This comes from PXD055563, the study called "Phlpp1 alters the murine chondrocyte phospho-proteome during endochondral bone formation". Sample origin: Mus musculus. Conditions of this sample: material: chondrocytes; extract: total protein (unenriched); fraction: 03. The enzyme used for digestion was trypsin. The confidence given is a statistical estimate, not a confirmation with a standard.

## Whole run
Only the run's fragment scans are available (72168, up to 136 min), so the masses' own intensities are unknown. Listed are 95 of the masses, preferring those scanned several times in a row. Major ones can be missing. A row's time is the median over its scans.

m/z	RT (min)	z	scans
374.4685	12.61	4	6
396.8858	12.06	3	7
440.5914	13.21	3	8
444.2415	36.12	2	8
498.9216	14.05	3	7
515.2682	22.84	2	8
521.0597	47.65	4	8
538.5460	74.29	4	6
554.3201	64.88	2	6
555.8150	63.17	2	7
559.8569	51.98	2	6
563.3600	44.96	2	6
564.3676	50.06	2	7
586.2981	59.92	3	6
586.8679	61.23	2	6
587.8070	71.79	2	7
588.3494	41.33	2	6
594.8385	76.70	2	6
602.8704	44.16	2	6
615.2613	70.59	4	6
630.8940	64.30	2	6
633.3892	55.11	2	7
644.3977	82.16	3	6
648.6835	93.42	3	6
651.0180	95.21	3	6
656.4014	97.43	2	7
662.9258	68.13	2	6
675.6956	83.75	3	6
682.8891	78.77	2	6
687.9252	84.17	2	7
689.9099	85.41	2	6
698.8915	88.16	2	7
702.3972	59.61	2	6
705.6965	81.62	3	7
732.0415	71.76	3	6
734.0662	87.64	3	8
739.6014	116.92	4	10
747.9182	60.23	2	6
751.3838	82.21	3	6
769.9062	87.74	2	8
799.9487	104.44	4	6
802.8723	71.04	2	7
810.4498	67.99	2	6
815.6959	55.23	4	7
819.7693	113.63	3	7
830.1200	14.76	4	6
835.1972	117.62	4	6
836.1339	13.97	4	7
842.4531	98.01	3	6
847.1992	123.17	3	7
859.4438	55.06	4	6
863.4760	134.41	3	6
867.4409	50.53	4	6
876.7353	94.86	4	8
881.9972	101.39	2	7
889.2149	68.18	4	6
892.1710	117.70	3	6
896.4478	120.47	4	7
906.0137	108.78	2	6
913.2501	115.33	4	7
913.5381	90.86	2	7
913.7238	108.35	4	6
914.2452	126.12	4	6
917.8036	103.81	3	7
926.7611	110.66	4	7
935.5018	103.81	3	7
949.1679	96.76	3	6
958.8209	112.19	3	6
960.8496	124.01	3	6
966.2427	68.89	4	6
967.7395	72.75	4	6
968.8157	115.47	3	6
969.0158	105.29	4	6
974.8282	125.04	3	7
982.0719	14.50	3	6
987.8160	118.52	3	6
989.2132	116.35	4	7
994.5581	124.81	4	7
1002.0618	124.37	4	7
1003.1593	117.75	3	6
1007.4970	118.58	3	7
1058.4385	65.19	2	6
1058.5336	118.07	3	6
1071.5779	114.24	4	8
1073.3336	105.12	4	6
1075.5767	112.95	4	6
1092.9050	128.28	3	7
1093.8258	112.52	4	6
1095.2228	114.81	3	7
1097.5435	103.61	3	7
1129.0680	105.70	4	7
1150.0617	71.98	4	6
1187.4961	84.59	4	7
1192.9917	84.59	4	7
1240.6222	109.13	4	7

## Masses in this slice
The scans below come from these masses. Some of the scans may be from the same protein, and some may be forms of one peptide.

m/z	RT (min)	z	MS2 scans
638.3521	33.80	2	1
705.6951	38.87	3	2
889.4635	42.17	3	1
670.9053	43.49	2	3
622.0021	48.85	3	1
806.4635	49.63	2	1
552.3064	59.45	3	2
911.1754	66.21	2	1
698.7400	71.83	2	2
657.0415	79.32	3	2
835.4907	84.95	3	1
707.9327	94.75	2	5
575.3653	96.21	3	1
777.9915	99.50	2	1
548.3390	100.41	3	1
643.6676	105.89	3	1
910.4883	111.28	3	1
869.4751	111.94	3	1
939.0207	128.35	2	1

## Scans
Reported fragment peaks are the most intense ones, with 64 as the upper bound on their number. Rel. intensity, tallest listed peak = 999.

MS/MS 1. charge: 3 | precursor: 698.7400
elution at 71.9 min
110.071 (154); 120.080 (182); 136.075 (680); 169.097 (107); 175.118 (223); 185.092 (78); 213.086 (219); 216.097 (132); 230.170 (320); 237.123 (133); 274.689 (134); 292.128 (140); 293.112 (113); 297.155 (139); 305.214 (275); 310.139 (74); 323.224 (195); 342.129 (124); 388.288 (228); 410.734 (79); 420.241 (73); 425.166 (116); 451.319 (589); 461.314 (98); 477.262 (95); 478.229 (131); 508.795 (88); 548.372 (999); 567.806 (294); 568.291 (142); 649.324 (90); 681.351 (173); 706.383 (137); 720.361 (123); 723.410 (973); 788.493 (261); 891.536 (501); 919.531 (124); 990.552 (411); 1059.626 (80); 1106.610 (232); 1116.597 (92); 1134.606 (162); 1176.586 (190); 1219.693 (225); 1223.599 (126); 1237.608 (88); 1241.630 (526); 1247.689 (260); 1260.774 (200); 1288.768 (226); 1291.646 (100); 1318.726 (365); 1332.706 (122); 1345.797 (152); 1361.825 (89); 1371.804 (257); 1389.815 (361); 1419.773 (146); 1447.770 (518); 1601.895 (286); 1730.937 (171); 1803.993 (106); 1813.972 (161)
Peptide: [TMTpro]-RLVDSDGSLAEVPK[TMTpro]
Estimated probability: 99%
Other possibilities: none in contention
From: Metalloreductase STEAP3 (Steap3, Q8CI59)
Fragment matches: 274.69 -> y2 2+, 305.21 -> whole tag, 451.32 -> y1, 461.31 -> b1, 548.37 -> y2, 567.81 -> b8 2+, 788.49 -> b4, 990.55 -> b6, 1106.61 -> a8, 1116.60 -> b8-H2O, 1134.61 -> b8, 1219.69 -> y9, 1247.69 -> b9, 1318.73 -> b10, 1419.77 -> a11, 1447.77 -> b11

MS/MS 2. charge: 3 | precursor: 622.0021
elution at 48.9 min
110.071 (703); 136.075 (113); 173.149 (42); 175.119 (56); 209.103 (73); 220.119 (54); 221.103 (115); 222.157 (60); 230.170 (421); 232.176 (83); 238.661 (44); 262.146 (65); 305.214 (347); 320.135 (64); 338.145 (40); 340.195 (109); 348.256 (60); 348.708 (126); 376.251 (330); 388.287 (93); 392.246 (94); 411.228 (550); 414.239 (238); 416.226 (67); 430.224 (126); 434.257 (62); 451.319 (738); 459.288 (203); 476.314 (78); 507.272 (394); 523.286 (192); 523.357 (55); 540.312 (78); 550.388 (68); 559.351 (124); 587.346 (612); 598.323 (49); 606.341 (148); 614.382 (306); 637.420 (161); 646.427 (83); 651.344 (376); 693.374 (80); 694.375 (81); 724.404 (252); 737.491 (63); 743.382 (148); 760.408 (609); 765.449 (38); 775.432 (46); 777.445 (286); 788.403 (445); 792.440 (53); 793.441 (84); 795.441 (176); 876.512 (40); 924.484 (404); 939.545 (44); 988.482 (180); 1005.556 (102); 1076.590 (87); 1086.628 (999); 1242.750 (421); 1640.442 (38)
Peptide: [TMTpro]-AM[Oxidation]QHAEVYYK[TMTpro]
Estimated probability: 99%
Other possibilities: none in contention
From: Protein PBDC1 (Pbdc1, Q9D0B6)
Fragment matches: 110.07 -> Imm-H, 136.08 -> Imm-Y, 305.21 -> whole tag, 320.14 -> internal HAE-H2O, 338.15 -> internal HAE, 348.26 -> a1, 376.25 -> b1, 430.22 -> b5 2+, 451.32 -> y1, 459.29 -> b2-CH4SO, 523.29 -> b2, 587.35 -> b3-CH4SO, 598.32 -> y7-H2O 2+, 614.38 -> y2, 651.34 -> b3, 724.40 -> b4-CH4SO, 760.41 -> a4, 777.45 -> y3, 788.40 -> b4, 795.44 -> b5-CH4SO, 876.51 -> y4, 924.48 -> b6-CH4SO, 988.48 -> b6, 1005.56 -> y5, 1076.59 -> y6

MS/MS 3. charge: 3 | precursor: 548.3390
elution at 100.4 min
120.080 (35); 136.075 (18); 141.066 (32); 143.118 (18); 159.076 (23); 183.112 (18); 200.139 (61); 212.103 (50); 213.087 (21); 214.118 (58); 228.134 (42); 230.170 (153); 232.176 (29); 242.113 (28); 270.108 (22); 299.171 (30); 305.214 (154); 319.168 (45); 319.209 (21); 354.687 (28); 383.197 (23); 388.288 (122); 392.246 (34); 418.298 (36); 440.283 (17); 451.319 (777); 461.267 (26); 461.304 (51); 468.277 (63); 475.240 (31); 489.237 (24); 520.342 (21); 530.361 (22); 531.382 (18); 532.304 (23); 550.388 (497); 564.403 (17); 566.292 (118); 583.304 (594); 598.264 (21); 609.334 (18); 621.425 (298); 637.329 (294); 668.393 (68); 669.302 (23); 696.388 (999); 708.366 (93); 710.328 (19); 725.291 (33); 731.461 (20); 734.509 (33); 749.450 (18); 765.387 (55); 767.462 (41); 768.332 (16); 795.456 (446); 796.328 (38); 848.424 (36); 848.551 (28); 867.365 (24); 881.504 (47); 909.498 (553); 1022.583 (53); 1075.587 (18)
Peptide: [TMTpro]-YDLVNLAVK[TMTpro]
Estimated probability: 99%
Other possibilities: none in contention
From: Metalloreductase STEAP3 (Steap3, Q8CI59)
Fragment matches: 136.08 -> Imm-Y, 200.14 -> internal NL-CO, 214.12 -> internal VN, 228.13 -> internal NL, 299.17 -> internal NLA, 305.21 -> whole tag, 440.28 -> a1, 451.32 -> y1, 468.28 -> b1, 550.39 -> y2, 583.30 -> b2, 621.43 -> y3, 668.39 -> a3, 696.39 -> b3, 734.51 -> y4, 767.46 -> a4, 795.46 -> b4, 848.55 -> y5, 881.50 -> a5, 909.50 -> b5, 1022.58 -> b6

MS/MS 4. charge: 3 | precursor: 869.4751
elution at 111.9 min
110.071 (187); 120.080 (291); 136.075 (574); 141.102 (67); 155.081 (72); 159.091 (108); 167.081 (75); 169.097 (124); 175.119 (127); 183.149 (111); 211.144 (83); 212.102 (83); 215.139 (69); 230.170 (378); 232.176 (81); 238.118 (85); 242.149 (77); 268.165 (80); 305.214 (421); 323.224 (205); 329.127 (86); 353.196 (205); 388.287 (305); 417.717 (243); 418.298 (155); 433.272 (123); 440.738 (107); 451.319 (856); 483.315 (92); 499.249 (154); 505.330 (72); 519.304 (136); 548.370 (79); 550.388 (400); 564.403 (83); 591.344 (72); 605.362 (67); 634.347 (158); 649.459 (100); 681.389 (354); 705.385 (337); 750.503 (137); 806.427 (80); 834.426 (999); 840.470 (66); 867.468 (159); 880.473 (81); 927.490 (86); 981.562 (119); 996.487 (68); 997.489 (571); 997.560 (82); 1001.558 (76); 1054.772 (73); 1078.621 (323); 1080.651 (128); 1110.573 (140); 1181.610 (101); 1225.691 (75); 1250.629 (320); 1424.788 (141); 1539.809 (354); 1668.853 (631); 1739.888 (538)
Peptide: [TMTpro]-QSNAEYLASLFPAC[Carbamidomethyl]TVVK[TMTpro]
Estimated probability: 99%
Other possibilities: none in contention
From: Metalloreductase STEAP3 (Steap3, Q8CI59)
Fragment matches: 120.08 -> Imm-F, 136.08 -> Imm-Y, 141.10 -> internal PA-CO, 169.10 -> internal PA, 305.21 -> whole tag, 329.13 -> internal PAC[Carbamidomethyl], 433.27 -> b1, 451.32 -> y1, 550.39 -> y2, 634.35 -> b3, 649.46 -> y3, 705.39 -> b4, 750.50 -> y4, 806.43 -> a5, 834.43 -> b5, 981.56 -> y6, 997.49 -> b6, 1078.62 -> y7, 1110.57 -> b7, 1181.61 -> b8, 1225.69 -> y8, 1250.63 -> b9-H2O

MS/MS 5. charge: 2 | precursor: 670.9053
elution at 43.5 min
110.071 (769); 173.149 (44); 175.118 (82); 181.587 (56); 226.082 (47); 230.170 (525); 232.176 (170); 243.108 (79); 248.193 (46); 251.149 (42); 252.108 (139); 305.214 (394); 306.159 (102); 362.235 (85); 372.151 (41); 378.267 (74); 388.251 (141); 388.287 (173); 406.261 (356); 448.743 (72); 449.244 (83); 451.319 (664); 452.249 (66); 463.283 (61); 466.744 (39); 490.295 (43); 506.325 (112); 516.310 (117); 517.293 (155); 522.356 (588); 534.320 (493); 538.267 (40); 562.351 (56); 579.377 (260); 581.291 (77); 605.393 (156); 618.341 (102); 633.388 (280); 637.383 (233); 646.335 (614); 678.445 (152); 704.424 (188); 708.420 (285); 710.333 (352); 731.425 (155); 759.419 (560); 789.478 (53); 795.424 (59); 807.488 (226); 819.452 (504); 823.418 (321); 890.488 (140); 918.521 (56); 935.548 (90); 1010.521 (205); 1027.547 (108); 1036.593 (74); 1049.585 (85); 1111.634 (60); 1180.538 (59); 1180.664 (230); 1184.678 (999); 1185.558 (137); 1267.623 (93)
Peptide: EK[TMTpro]AAGEK[TMTpro]
Estimated probability: 45%
Other possibilities: none in contention
From: FLYWCH-type zinc finger-containing protein 1 (Flywch1, Q8CI03), if the peptide is right
Fragment matches: 305.21 -> whole tag, 451.32 -> y1, 562.35 -> b2, 605.39 -> a3, 633.39 -> b3, 637.38 -> y3, 704.42 -> b4, 708.42 -> y4, 890.49 -> b6

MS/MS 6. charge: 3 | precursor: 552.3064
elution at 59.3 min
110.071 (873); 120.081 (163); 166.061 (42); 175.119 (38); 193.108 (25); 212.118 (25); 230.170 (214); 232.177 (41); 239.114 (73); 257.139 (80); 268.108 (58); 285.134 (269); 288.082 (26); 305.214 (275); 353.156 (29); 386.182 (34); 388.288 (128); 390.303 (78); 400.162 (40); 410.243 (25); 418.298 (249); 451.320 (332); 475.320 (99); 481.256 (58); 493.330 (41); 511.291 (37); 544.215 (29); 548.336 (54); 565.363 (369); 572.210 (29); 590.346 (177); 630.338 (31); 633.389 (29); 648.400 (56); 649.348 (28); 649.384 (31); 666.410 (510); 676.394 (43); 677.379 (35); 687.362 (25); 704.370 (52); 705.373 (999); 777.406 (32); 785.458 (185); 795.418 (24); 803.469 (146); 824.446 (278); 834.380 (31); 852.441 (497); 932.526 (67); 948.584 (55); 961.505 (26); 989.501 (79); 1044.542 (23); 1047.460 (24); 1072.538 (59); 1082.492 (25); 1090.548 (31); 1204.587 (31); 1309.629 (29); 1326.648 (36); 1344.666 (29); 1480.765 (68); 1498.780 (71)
Peptide: [TMTpro]-LGN[Deamidated]DFHTNK[TMTpro]
Estimated probability: 99%
Other possibilities: none in contention
From: Small ribosomal subunit protein eS17 (Rps17, P63276)
Fragment matches: 110.07 -> Imm-H, 120.08 -> Imm-F, 239.11 -> internal HT, 257.14 -> internal FH-CO, 285.13 -> internal FH, 288.08 -> internal GN[Deamidated]D, 305.21 -> whole tag, 353.16 -> internal HTN, 386.18 -> internal FHT, 390.30 -> a1, 400.16 -> internal DFH, 418.30 -> b1, 451.32 -> y1, 475.32 -> b2, 548.34 -> y2-NH3, 565.36 -> y2, 590.35 -> b3, 648.40 -> y3-H2O, 649.38 -> y3-NH3, 666.41 -> y3, 677.38 -> a4, 687.36 -> b4-H2O, 705.37 -> b4, 785.46 -> y4-H2O, 803.47 -> y4, 824.45 -> a5, 852.44 -> b5, 932.53 -> y5-H2O, 961.51 -> a6, 989.50 -> b6, 1072.54 -> b7-H2O, 1090.55 -> b7, 1204.59 -> b8

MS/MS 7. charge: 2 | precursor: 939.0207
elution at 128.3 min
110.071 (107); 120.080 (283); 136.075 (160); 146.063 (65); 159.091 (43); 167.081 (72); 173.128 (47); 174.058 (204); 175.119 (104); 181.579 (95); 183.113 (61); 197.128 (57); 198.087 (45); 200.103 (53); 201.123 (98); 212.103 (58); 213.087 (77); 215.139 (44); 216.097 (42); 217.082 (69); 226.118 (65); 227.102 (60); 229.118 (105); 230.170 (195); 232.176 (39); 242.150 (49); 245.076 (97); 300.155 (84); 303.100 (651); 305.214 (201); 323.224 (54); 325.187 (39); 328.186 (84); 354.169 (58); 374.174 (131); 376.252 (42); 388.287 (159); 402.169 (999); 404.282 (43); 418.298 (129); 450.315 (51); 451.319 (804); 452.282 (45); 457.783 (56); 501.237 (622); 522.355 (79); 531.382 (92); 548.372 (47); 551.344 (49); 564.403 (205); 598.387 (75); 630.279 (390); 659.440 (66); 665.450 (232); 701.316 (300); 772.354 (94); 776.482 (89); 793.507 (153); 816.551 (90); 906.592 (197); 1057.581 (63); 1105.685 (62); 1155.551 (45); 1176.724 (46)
Peptide: [Acetyl]-MEVVEAAAQLQTLK[TMTpro]
Estimated probability: 99%
Other possibilities: none in contention
From: H/ACA ribonucleoprotein complex non-core subunit NAF1 (Naf1, Q3UMQ8)
Fragment matches: 146.06 -> a1, 174.06 -> b1, 197.13 -> internal TL-H2O, 200.10 -> internal AQ, 201.12 -> internal EV-CO, 215.14 -> internal TL, 229.12 -> internal EV, 242.15 -> internal QL, 300.16 -> internal VEA, 303.10 -> b2, 305.21 -> whole tag, 328.19 -> internal EVV, 374.17 -> a3, 402.17 -> b3, 451.32 -> y1, 501.24 -> b4, 564.40 -> y2, 630.28 -> b5, 665.45 -> y3, 701.32 -> b6, 772.35 -> b7, 776.48 -> y4-NH3, 793.51 -> y4, 906.59 -> y5, 1105.69 -> y7, 1176.72 -> y8

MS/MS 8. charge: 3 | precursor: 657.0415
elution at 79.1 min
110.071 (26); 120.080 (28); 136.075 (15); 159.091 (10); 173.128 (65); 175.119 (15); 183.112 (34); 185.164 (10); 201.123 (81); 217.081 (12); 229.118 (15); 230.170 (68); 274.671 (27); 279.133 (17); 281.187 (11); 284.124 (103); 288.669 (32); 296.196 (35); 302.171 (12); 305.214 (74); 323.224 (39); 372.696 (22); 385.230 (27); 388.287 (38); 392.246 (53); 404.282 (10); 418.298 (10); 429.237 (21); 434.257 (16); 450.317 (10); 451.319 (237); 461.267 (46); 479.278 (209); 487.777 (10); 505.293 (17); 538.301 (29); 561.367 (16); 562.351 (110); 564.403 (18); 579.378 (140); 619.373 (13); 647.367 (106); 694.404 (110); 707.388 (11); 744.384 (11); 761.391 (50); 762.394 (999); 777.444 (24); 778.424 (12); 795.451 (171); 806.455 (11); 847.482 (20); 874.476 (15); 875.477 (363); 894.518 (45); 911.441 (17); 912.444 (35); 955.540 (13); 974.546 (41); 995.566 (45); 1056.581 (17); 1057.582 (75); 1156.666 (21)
Peptide: [TMTpro]-SSPADLVTVTDQK[TMTpro]
Estimated probability: 99%
Other possibilities: none in contention
From: Inositol monophosphatase 1 (Impa1, O55023)
Fragment matches: 173.13 -> internal VT-CO, 183.11 -> internal VT-H2O, 201.12 -> internal VT, 217.08 -> internal TD, 229.12 -> internal DL, 284.12 -> internal PAD, 302.17 -> internal TVT, 305.21 -> whole tag, 392.25 -> b1, 429.24 -> internal DLVT, 451.32 -> y1, 461.27 -> b2-H2O, 479.28 -> b2, 561.37 -> y2-H2O, 562.35 -> y2-NH3, 579.38 -> y2, 619.37 -> a4, 647.37 -> b4, 694.40 -> y3, 744.38 -> b5-H2O, 762.39 -> b5, 777.44 -> y4-H2O, 778.42 -> y4-NH3, 795.45 -> y4, 847.48 -> a6, 875.48 -> b6, 894.52 -> y5, 974.55 -> b7, 995.57 -> y6, 1057.58 -> b8-H2O

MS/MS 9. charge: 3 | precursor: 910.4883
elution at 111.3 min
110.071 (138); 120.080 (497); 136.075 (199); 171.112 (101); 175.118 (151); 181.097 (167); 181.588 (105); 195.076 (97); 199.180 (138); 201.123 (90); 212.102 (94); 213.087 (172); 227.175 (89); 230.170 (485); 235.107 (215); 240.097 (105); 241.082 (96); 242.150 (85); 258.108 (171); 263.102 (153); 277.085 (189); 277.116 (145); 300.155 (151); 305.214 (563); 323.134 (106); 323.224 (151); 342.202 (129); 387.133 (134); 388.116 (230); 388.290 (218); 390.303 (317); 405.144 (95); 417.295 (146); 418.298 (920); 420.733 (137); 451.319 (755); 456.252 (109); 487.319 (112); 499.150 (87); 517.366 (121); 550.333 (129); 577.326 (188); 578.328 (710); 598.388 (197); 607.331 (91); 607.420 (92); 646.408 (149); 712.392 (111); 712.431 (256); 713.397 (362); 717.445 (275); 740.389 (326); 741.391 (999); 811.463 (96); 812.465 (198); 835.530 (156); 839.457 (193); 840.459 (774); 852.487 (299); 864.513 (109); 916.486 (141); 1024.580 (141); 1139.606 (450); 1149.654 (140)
Peptide: LLDFGSLSNLQVTQPTVGM[Oxidation]NFK[TMTpro]
Estimated probability: 90%
Other possibilities: none in contention
From: Small ribosomal subunit protein eS17 (Rps17, P63276)
Fragment matches: 120.08 -> Imm-F, 199.18 -> a2, 227.18 -> b2, 305.21 -> whole tag, 342.20 -> b3, 451.32 -> y1, 598.39 -> y2, 607.33 -> y8 2+, 712.43 -> y3, 852.49 -> y5-CH4SO, 916.49 -> y5, 1149.65 -> y8-CH4SO

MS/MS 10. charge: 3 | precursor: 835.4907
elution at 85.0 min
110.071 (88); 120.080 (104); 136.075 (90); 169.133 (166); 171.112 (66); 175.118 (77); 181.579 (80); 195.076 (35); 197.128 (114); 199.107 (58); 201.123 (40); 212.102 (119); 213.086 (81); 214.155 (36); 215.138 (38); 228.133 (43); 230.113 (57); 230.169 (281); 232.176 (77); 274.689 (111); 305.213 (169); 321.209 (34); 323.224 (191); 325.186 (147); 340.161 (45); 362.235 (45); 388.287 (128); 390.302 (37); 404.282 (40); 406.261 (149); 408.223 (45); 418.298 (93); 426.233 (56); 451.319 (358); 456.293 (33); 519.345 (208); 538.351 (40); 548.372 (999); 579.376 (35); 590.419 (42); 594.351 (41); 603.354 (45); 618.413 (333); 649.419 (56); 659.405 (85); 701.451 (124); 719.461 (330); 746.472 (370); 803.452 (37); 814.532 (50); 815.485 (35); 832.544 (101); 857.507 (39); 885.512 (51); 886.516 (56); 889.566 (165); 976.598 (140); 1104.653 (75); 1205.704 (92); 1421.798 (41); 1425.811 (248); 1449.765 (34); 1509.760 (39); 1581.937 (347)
Peptide: [TMTpro]-TLVTLGSQTPVQTQPTPK[TMTpro]
Estimated probability: 99%
Other possibilities: none in contention
From: Zinc finger protein 346 (Znf346, Q9R0B7)
Fragment matches: 169.13 -> internal PV-CO, 171.11 -> internal LG, 197.13 -> internal PV, 199.11 -> internal TP, 201.12 -> internal VT, 212.10 -> internal QT-H2O, 215.14 -> internal TL, 228.13 -> internal VQ, 230.11 -> internal QT, 274.69 -> y2 2+, 305.21 -> whole tag, 325.19 -> internal PVQ, 406.26 -> b1, 426.23 -> internal QTPV, 451.32 -> y1, 519.35 -> b2, 548.37 -> y2, 590.42 -> a3, 618.41 -> b3, 649.42 -> y3, 701.45 -> b4-H2O, 719.46 -> b4, 746.47 -> y4, 814.53 -> b5-H2O, 832.54 -> b5, 857.51 -> y5-NH3, 889.57 -> b6, 976.60 -> b7, 1104.65 -> b8, 1205.70 -> b9

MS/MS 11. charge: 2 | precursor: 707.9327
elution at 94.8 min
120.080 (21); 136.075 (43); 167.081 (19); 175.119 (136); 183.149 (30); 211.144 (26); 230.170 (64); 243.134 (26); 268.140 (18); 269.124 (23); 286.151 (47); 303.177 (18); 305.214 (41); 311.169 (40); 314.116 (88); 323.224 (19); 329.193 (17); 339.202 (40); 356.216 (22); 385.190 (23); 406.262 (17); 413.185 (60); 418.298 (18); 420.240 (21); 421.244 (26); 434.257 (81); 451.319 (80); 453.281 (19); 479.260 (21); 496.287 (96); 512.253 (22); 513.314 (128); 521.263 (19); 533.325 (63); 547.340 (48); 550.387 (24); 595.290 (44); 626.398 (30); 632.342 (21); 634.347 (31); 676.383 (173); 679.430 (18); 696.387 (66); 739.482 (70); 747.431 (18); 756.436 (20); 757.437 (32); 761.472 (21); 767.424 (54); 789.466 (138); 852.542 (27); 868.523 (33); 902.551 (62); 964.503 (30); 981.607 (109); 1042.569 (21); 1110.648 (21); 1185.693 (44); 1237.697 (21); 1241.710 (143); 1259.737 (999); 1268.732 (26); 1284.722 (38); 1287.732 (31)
Peptide: [TMTpro]-EIEIIPLQR
Estimated probability: 99%
Other possibilities: none in contention
From: Inositol monophosphatase 1 (Impa1, O55023)
Fragment matches: 175.12 -> y1, 286.15 -> y2-NH3, 303.18 -> y2, 305.21 -> whole tag, 339.20 -> internal PLQ, 356.22 -> internal IEI, 406.26 -> a1, 434.26 -> b1, 496.29 -> y4-NH3, 513.31 -> y4, 547.34 -> b2, 626.40 -> y5, 676.38 -> b3, 739.48 -> y6, 761.47 -> a4, 789.47 -> b4, 868.52 -> y7, 902.55 -> b5, 981.61 -> y8

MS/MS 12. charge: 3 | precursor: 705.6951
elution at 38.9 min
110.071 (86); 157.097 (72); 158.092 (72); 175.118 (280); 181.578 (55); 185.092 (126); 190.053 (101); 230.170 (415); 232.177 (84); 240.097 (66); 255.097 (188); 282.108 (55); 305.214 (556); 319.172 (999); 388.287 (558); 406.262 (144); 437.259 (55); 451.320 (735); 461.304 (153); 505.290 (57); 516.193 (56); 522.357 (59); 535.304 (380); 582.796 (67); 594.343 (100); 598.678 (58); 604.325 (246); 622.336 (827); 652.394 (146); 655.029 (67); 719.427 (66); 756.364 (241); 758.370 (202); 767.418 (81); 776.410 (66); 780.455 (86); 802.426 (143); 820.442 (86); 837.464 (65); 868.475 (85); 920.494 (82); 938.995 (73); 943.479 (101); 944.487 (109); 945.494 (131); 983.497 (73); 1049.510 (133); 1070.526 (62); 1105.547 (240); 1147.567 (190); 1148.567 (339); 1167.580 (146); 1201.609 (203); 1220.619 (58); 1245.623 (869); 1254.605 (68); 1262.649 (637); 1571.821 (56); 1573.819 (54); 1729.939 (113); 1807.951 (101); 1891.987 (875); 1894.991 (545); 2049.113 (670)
Peptide: [TMTpro]-TESPTQPSDTDK[TMTpro]NS
Estimated probability: 99%
Other possibilities: none in contention
From: U3 small nucleolar RNA-associated protein 15 homolog (Utp15, Q8C7V3)
Fragment matches: 305.21 -> whole tag, 406.26 -> b1, 535.30 -> b2, 594.34 -> a3, 604.33 -> b3-H2O, 622.34 -> b3, 652.39 -> y3, 767.42 -> y4, 802.43 -> b5-H2O, 820.44 -> b5, 868.48 -> y5, 983.50 -> y6, 1070.53 -> y7, 1167.58 -> y8

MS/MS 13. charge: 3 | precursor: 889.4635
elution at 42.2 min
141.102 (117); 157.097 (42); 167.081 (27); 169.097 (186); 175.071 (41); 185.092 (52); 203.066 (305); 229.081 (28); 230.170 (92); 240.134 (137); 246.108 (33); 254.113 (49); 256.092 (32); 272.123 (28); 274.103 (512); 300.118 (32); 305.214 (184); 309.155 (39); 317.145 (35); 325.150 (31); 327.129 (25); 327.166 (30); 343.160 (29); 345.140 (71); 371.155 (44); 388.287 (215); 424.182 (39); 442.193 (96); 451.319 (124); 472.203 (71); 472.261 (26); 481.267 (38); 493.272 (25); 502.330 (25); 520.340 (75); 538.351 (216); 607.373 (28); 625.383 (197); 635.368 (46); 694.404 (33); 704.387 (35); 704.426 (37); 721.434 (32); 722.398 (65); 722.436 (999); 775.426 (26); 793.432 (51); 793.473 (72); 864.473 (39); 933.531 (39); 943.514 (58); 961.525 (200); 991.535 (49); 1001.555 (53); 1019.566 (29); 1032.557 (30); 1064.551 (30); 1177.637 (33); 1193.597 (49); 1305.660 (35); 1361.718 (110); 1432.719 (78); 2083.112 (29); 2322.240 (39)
Peptide: SDAAPAASDSK[TMTpro]PSSAEPAPSSK[TMTpro]
Estimated probability: 99%
Other possibilities: none in contention
From: Brain acid soluble protein 1 (Basp1, Q91XV3)
Fragment matches: 141.10 -> internal AP-CO, 157.10 -> internal PS-CO, 167.08 -> internal PS-H2O, 169.10 -> internal AP, 175.07 -> a2, 185.09 -> internal PS, 203.07 -> b2, 240.13 -> internal AAP, 246.11 -> a3, 254.11 -> internal PSS-H2O, 256.09 -> b3-H2O, 272.12 -> internal PSS, 274.10 -> b3, 305.21 -> whole tag, 317.15 -> a4, 327.13 -> b4-H2O, 327.17 -> internal PAAS, 343.16 -> internal PSSA, 345.14 -> b4, 424.18 -> b5-H2O, 442.19 -> b5, 451.32 -> y1, 472.20 -> internal PSSAE, 520.34 -> y2-H2O, 538.35 -> y2, 607.37 -> y3-H2O, 625.38 -> y3, 635.37 -> internal DSK[TMTpro], 704.43 -> y4-H2O, 722.40 -> internal SDSK[TMTpro], 722.44 -> y4, 793.47 -> y5, 1001.56 -> y7-H2O, 1019.57 -> y7, 1177.64 -> y9, 1305.66 -> b11, 1361.72 -> y11, 2083.11 -> y15, 2322.24 -> y18

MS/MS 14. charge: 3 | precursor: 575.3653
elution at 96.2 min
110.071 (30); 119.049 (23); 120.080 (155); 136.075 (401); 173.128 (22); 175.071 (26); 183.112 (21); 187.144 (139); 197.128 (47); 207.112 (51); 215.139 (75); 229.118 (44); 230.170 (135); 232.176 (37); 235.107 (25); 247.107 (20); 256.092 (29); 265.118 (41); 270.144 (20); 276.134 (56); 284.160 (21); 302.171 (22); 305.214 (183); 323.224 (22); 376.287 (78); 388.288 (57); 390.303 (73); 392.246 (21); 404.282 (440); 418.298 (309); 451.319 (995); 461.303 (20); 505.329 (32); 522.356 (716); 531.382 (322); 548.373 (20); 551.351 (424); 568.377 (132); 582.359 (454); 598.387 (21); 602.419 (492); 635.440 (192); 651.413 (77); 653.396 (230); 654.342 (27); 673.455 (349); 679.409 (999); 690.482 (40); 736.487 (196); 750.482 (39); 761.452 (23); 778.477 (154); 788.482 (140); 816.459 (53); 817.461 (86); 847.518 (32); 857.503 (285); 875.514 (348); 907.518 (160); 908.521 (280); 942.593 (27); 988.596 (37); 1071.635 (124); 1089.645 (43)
Peptide: [TMTpro]-IIAAN[Deamidated]SITLAK[TMTpro]
Estimated probability: 99%
Other possibilities: none in contention
From: Inositol monophosphatase 1 (Impa1, O55023)
Fragment matches: 187.14 -> internal IT-CO, 197.13 -> internal IT-H2O, 215.14 -> internal IT, 284.16 -> internal SIT-H2O, 302.17 -> internal SIT, 305.21 -> whole tag, 390.30 -> a1, 418.30 -> b1, 451.32 -> y1, 505.33 -> y2-NH3, 522.36 -> y2, 531.38 -> b2, 602.42 -> b3, 635.44 -> y3, 673.46 -> b4, 736.49 -> y4, 788.48 -> b5, 847.52 -> a6, 857.50 -> b6-H2O, 875.51 -> b6, 988.60 -> b7, 1071.64 -> b8-H2O, 1089.65 -> b8

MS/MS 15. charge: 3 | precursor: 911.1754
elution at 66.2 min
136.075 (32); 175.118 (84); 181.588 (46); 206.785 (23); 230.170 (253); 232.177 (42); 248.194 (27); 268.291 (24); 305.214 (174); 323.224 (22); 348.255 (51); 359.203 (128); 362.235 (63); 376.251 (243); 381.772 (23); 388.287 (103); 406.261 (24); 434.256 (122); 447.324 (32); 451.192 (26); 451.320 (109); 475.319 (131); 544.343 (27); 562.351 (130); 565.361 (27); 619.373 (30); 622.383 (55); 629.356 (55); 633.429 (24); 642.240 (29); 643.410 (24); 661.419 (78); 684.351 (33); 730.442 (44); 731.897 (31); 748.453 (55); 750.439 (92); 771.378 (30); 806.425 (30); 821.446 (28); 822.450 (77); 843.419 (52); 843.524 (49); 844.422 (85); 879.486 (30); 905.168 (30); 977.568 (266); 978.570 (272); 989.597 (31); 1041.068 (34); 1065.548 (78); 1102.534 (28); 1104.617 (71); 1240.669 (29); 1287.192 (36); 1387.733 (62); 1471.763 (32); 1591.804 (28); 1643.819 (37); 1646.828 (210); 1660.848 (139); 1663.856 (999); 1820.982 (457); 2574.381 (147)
Peptide: [TMTpro]-AVSVSIQDK[TMTpro]EGEEGAGNK[TMTpro] via the M+1 peak
Estimated probability: 99%
Other possibilities: none in contention
From: Protein PBDC1 (Pbdc1, Q9D0B6)
Fragment matches: 305.21 -> whole tag, 348.26 -> a1, 376.25 -> b1, 447.32 -> a2, 451.32 -> y1, 475.32 -> b2, 544.34 -> b3-H2O, 562.35 -> b3, 565.36 -> y2, 619.37 -> internal K[TMTpro]EG, 622.38 -> y3, 633.43 -> a4, 643.41 -> b4-H2O, 661.42 -> b4, 730.44 -> b5-H2O, 748.45 -> b5, 750.44 -> y5, 843.52 -> b6-H2O, 879.49 -> y6, 905.17 -> precursor-NH3 3+, 989.60 -> b7, 1065.55 -> y8, 1104.62 -> b8

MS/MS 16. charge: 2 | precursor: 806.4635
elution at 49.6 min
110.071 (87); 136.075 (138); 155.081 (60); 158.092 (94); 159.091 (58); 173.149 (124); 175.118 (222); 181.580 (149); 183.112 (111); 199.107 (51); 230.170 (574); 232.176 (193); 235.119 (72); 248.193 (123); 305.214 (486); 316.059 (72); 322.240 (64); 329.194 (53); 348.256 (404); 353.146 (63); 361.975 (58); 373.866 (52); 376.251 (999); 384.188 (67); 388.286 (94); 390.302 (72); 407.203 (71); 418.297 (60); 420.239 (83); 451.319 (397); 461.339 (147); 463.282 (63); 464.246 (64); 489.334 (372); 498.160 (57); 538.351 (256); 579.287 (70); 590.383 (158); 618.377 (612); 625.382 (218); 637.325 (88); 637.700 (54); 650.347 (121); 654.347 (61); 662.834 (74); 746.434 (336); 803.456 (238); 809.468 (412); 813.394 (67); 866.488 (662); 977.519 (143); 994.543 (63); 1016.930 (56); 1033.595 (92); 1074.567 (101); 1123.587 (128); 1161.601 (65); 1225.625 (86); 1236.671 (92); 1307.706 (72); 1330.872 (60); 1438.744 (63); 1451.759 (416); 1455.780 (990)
Peptide: [TMTpro]-ALEQGPSSSK[TMTpro]
Estimated probability: 99%
Other possibilities: none in contention
From: E3 ubiquitin-protein ligase UHRF1 (Uhrf1, Q8VDF2)
Fragment matches: 155.08 -> internal GP, 305.21 -> whole tag, 348.26 -> a1, 376.25 -> b1, 451.32 -> y1, 461.34 -> a2, 489.33 -> b2, 538.35 -> y2, 590.38 -> a3, 618.38 -> b3, 625.38 -> y3, 746.43 -> b4, 803.46 -> b5, 809.47 -> y5, 866.49 -> y6, 977.52 -> y7-NH3, 994.54 -> y7, 1074.57 -> b8, 1123.59 -> y8, 1161.60 -> b9, 1236.67 -> y9

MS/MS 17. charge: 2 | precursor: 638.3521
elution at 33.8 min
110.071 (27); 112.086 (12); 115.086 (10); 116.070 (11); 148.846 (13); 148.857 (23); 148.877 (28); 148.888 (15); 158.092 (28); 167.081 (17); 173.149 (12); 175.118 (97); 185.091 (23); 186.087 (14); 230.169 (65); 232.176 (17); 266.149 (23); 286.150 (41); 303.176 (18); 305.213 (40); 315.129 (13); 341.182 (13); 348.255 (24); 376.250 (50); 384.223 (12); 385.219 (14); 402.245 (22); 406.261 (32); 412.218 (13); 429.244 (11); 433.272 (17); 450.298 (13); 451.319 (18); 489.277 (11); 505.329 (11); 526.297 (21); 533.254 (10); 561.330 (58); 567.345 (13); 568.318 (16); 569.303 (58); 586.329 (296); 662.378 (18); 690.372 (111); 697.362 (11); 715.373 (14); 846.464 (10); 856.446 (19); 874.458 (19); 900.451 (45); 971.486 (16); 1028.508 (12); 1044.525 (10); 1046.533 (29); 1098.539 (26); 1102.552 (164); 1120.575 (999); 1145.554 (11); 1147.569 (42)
Peptide: [TMTpro]-AGQEPSVGAR
Estimated probability: 99%
Other possibilities: none in contention
From: FLYWCH-type zinc finger-containing protein 1 (Flywch1, Q8CI03)
Fragment matches: 112.09 -> Imm-R-NH3, 158.09 -> y1-NH3, 175.12 -> y1, 286.15 -> y3-NH3, 303.18 -> y3, 305.21 -> whole tag, 315.13 -> internal GQE, 341.18 -> internal PSVG, 348.26 -> a1, 376.25 -> b1, 385.22 -> y4-NH3, 402.25 -> y4, 412.22 -> internal PSVGA, 433.27 -> b2, 489.28 -> y5, 561.33 -> b3, 568.32 -> y6-H2O, 569.30 -> y6-NH3, 586.33 -> y6, 662.38 -> a4, 690.37 -> b4, 697.36 -> y7-H2O, 715.37 -> y7, 846.46 -> a6, 856.45 -> b6-H2O, 874.46 -> b6, 900.45 -> y9

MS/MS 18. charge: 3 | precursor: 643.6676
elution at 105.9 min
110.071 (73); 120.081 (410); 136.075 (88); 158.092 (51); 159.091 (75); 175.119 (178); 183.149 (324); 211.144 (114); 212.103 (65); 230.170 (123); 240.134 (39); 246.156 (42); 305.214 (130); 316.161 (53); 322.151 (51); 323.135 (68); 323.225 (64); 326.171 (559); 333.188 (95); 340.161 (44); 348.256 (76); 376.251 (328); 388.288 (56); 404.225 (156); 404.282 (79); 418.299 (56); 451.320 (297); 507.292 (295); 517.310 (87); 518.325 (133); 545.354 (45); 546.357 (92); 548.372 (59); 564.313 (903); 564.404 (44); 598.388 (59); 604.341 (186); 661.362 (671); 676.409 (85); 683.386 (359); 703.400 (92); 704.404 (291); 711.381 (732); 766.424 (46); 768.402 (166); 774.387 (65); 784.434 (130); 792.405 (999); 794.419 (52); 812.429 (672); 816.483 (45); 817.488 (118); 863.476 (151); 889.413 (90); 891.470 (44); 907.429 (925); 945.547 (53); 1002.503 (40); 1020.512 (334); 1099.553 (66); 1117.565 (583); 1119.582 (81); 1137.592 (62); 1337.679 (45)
Peptide: [TMTpro]-AMGFTPLDMGSLASAR
Estimated probability: 99%
Other possibilities: none in contention
From: Metalloreductase STEAP3 (Steap3, Q8CI59)
Fragment matches: 120.08 -> Imm-F, 158.09 -> y1-NH3, 175.12 -> y1, 183.15 -> internal PL-CO, 211.14 -> internal PL, 246.16 -> y2, 305.21 -> whole tag, 316.16 -> y3-NH3, 326.17 -> internal PLD, 333.19 -> y3, 348.26 -> a1, 376.25 -> b1, 404.23 -> y4, 507.29 -> b2, 517.31 -> y5, 564.31 -> b3, 604.34 -> y6, 661.36 -> y7, 683.39 -> a4, 711.38 -> b4, 774.39 -> y8-H2O, 784.43 -> a5, 792.41 -> y8, 794.42 -> b5-H2O, 812.43 -> b5, 889.41 -> y9-H2O, 891.47 -> b6-H2O, 907.43 -> y9, 1002.50 -> y10-H2O, 1020.51 -> y10, 1099.55 -> y11-H2O, 1117.57 -> y11, 1119.58 -> b8-H2O, 1137.59 -> b8

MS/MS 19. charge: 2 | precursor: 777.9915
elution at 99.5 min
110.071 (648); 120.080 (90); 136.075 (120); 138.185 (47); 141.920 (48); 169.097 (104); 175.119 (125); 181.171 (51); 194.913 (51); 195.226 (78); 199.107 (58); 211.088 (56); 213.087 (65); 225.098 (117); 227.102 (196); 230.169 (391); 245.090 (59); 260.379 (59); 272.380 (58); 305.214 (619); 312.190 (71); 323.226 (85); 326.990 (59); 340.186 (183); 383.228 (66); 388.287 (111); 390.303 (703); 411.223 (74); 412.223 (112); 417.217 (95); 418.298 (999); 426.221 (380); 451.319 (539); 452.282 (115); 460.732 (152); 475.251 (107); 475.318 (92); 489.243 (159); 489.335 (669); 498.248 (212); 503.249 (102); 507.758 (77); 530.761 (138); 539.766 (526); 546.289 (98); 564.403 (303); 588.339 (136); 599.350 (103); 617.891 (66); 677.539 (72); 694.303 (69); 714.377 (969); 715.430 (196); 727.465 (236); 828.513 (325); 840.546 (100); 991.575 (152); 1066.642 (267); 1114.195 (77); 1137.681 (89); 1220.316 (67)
Peptide: [TMTpro]-IAPELYLK[TMTpro]
Estimated probability: 99%
Other possibilities: none in contention
From: Lysine--tRNA ligase (Q3UCQ7)
Fragment matches: 136.08 -> Imm-Y, 305.21 -> whole tag, 340.19 -> internal PEL, 390.30 -> a1, 411.22 -> internal APEL, 418.30 -> b1, 451.32 -> y1, 489.34 -> b2, 503.25 -> internal PELY, 564.40 -> y2, 715.43 -> b4, 727.47 -> y3, 828.51 -> b5, 840.55 -> y4, 991.58 -> b6, 1066.64 -> y6, 1137.68 -> y7

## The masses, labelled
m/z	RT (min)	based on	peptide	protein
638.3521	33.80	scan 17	[TMTpro]-AGQEPSVGAR	Flywch1
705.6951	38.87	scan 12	[TMTpro]-TESPTQPSDTDK[TMTpro]NS	Utp15
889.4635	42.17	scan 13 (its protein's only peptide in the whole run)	SDAAPAASDSK[TMTpro]PSSAEPAPSSK[TMTpro]	Basp1 (rests on one peptide)
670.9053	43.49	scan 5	EK[TMTpro]AAGEK[TMTpro] (only a guess)	Flywch1, if the peptide is right
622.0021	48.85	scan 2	[TMTpro]-AM[Oxidation]QHAEVYYK[TMTpro]	Pbdc1
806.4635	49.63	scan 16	[TMTpro]-ALEQGPSSSK[TMTpro]	Uhrf1
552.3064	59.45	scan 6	[TMTpro]-LGN[Deamidated]DFHTNK[TMTpro]	Rps17
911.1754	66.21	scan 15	[TMTpro]-AVSVSIQDK[TMTpro]EGEEGAGNK[TMTpro] via the M+1 peak	Pbdc1
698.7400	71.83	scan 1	[TMTpro]-RLVDSDGSLAEVPK[TMTpro]	Steap3
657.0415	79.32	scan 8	[TMTpro]-SSPADLVTVTDQK[TMTpro]	Impa1
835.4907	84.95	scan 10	[TMTpro]-TLVTLGSQTPVQTQPTPK[TMTpro]	Znf346
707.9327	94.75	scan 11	[TMTpro]-EIEIIPLQR	Impa1
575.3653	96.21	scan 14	[TMTpro]-IIAAN[Deamidated]SITLAK[TMTpro]	Impa1
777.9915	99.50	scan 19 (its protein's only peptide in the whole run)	[TMTpro]-IAPELYLK[TMTpro]	Lysine--tRNA ligase (Q3UCQ7) (rests on one peptide)
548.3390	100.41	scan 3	[TMTpro]-YDLVNLAVK[TMTpro]	Steap3
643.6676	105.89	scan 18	[TMTpro]-AMGFTPLDMGSLASAR	Steap3
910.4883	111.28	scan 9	LLDFGSLSNLQVTQPTVGM[Oxidation]NFK[TMTpro]	Rps17
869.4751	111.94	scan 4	[TMTpro]-QSNAEYLASLFPAC[Carbamidomethyl]TVVK[TMTpro]	Steap3
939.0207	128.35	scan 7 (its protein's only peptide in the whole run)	[Acetyl]-MEVVEAAAQLQTLK[TMTpro]	Naf1 (rests on one peptide)

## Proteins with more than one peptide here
- Scans 1, 3, 4 and 18: 4 peptides of Metalloreductase STEAP3 (Steap3, Q8CI59). These scans cover residues 13-26, 127-144, 184-199 and 331-339 of its 488 residues.
- Scans 2 and 15: 2 peptides of Protein PBDC1 (Pbdc1, Q9D0B6). These scans cover residues 43-52 and 157-174 of its 198 residues.
- Scans 6 and 9: 2 peptides of Small ribosomal subunit protein eS17 (Rps17, P63276). These scans cover residues 24-32 and 108-129 of its 135 residues.
- Scans 8, 11 and 14: 3 peptides of Inositol monophosphatase 1 (Impa1, O55023). These scans cover residues 37-49, 250-260 and 265-273 of its 277 residues.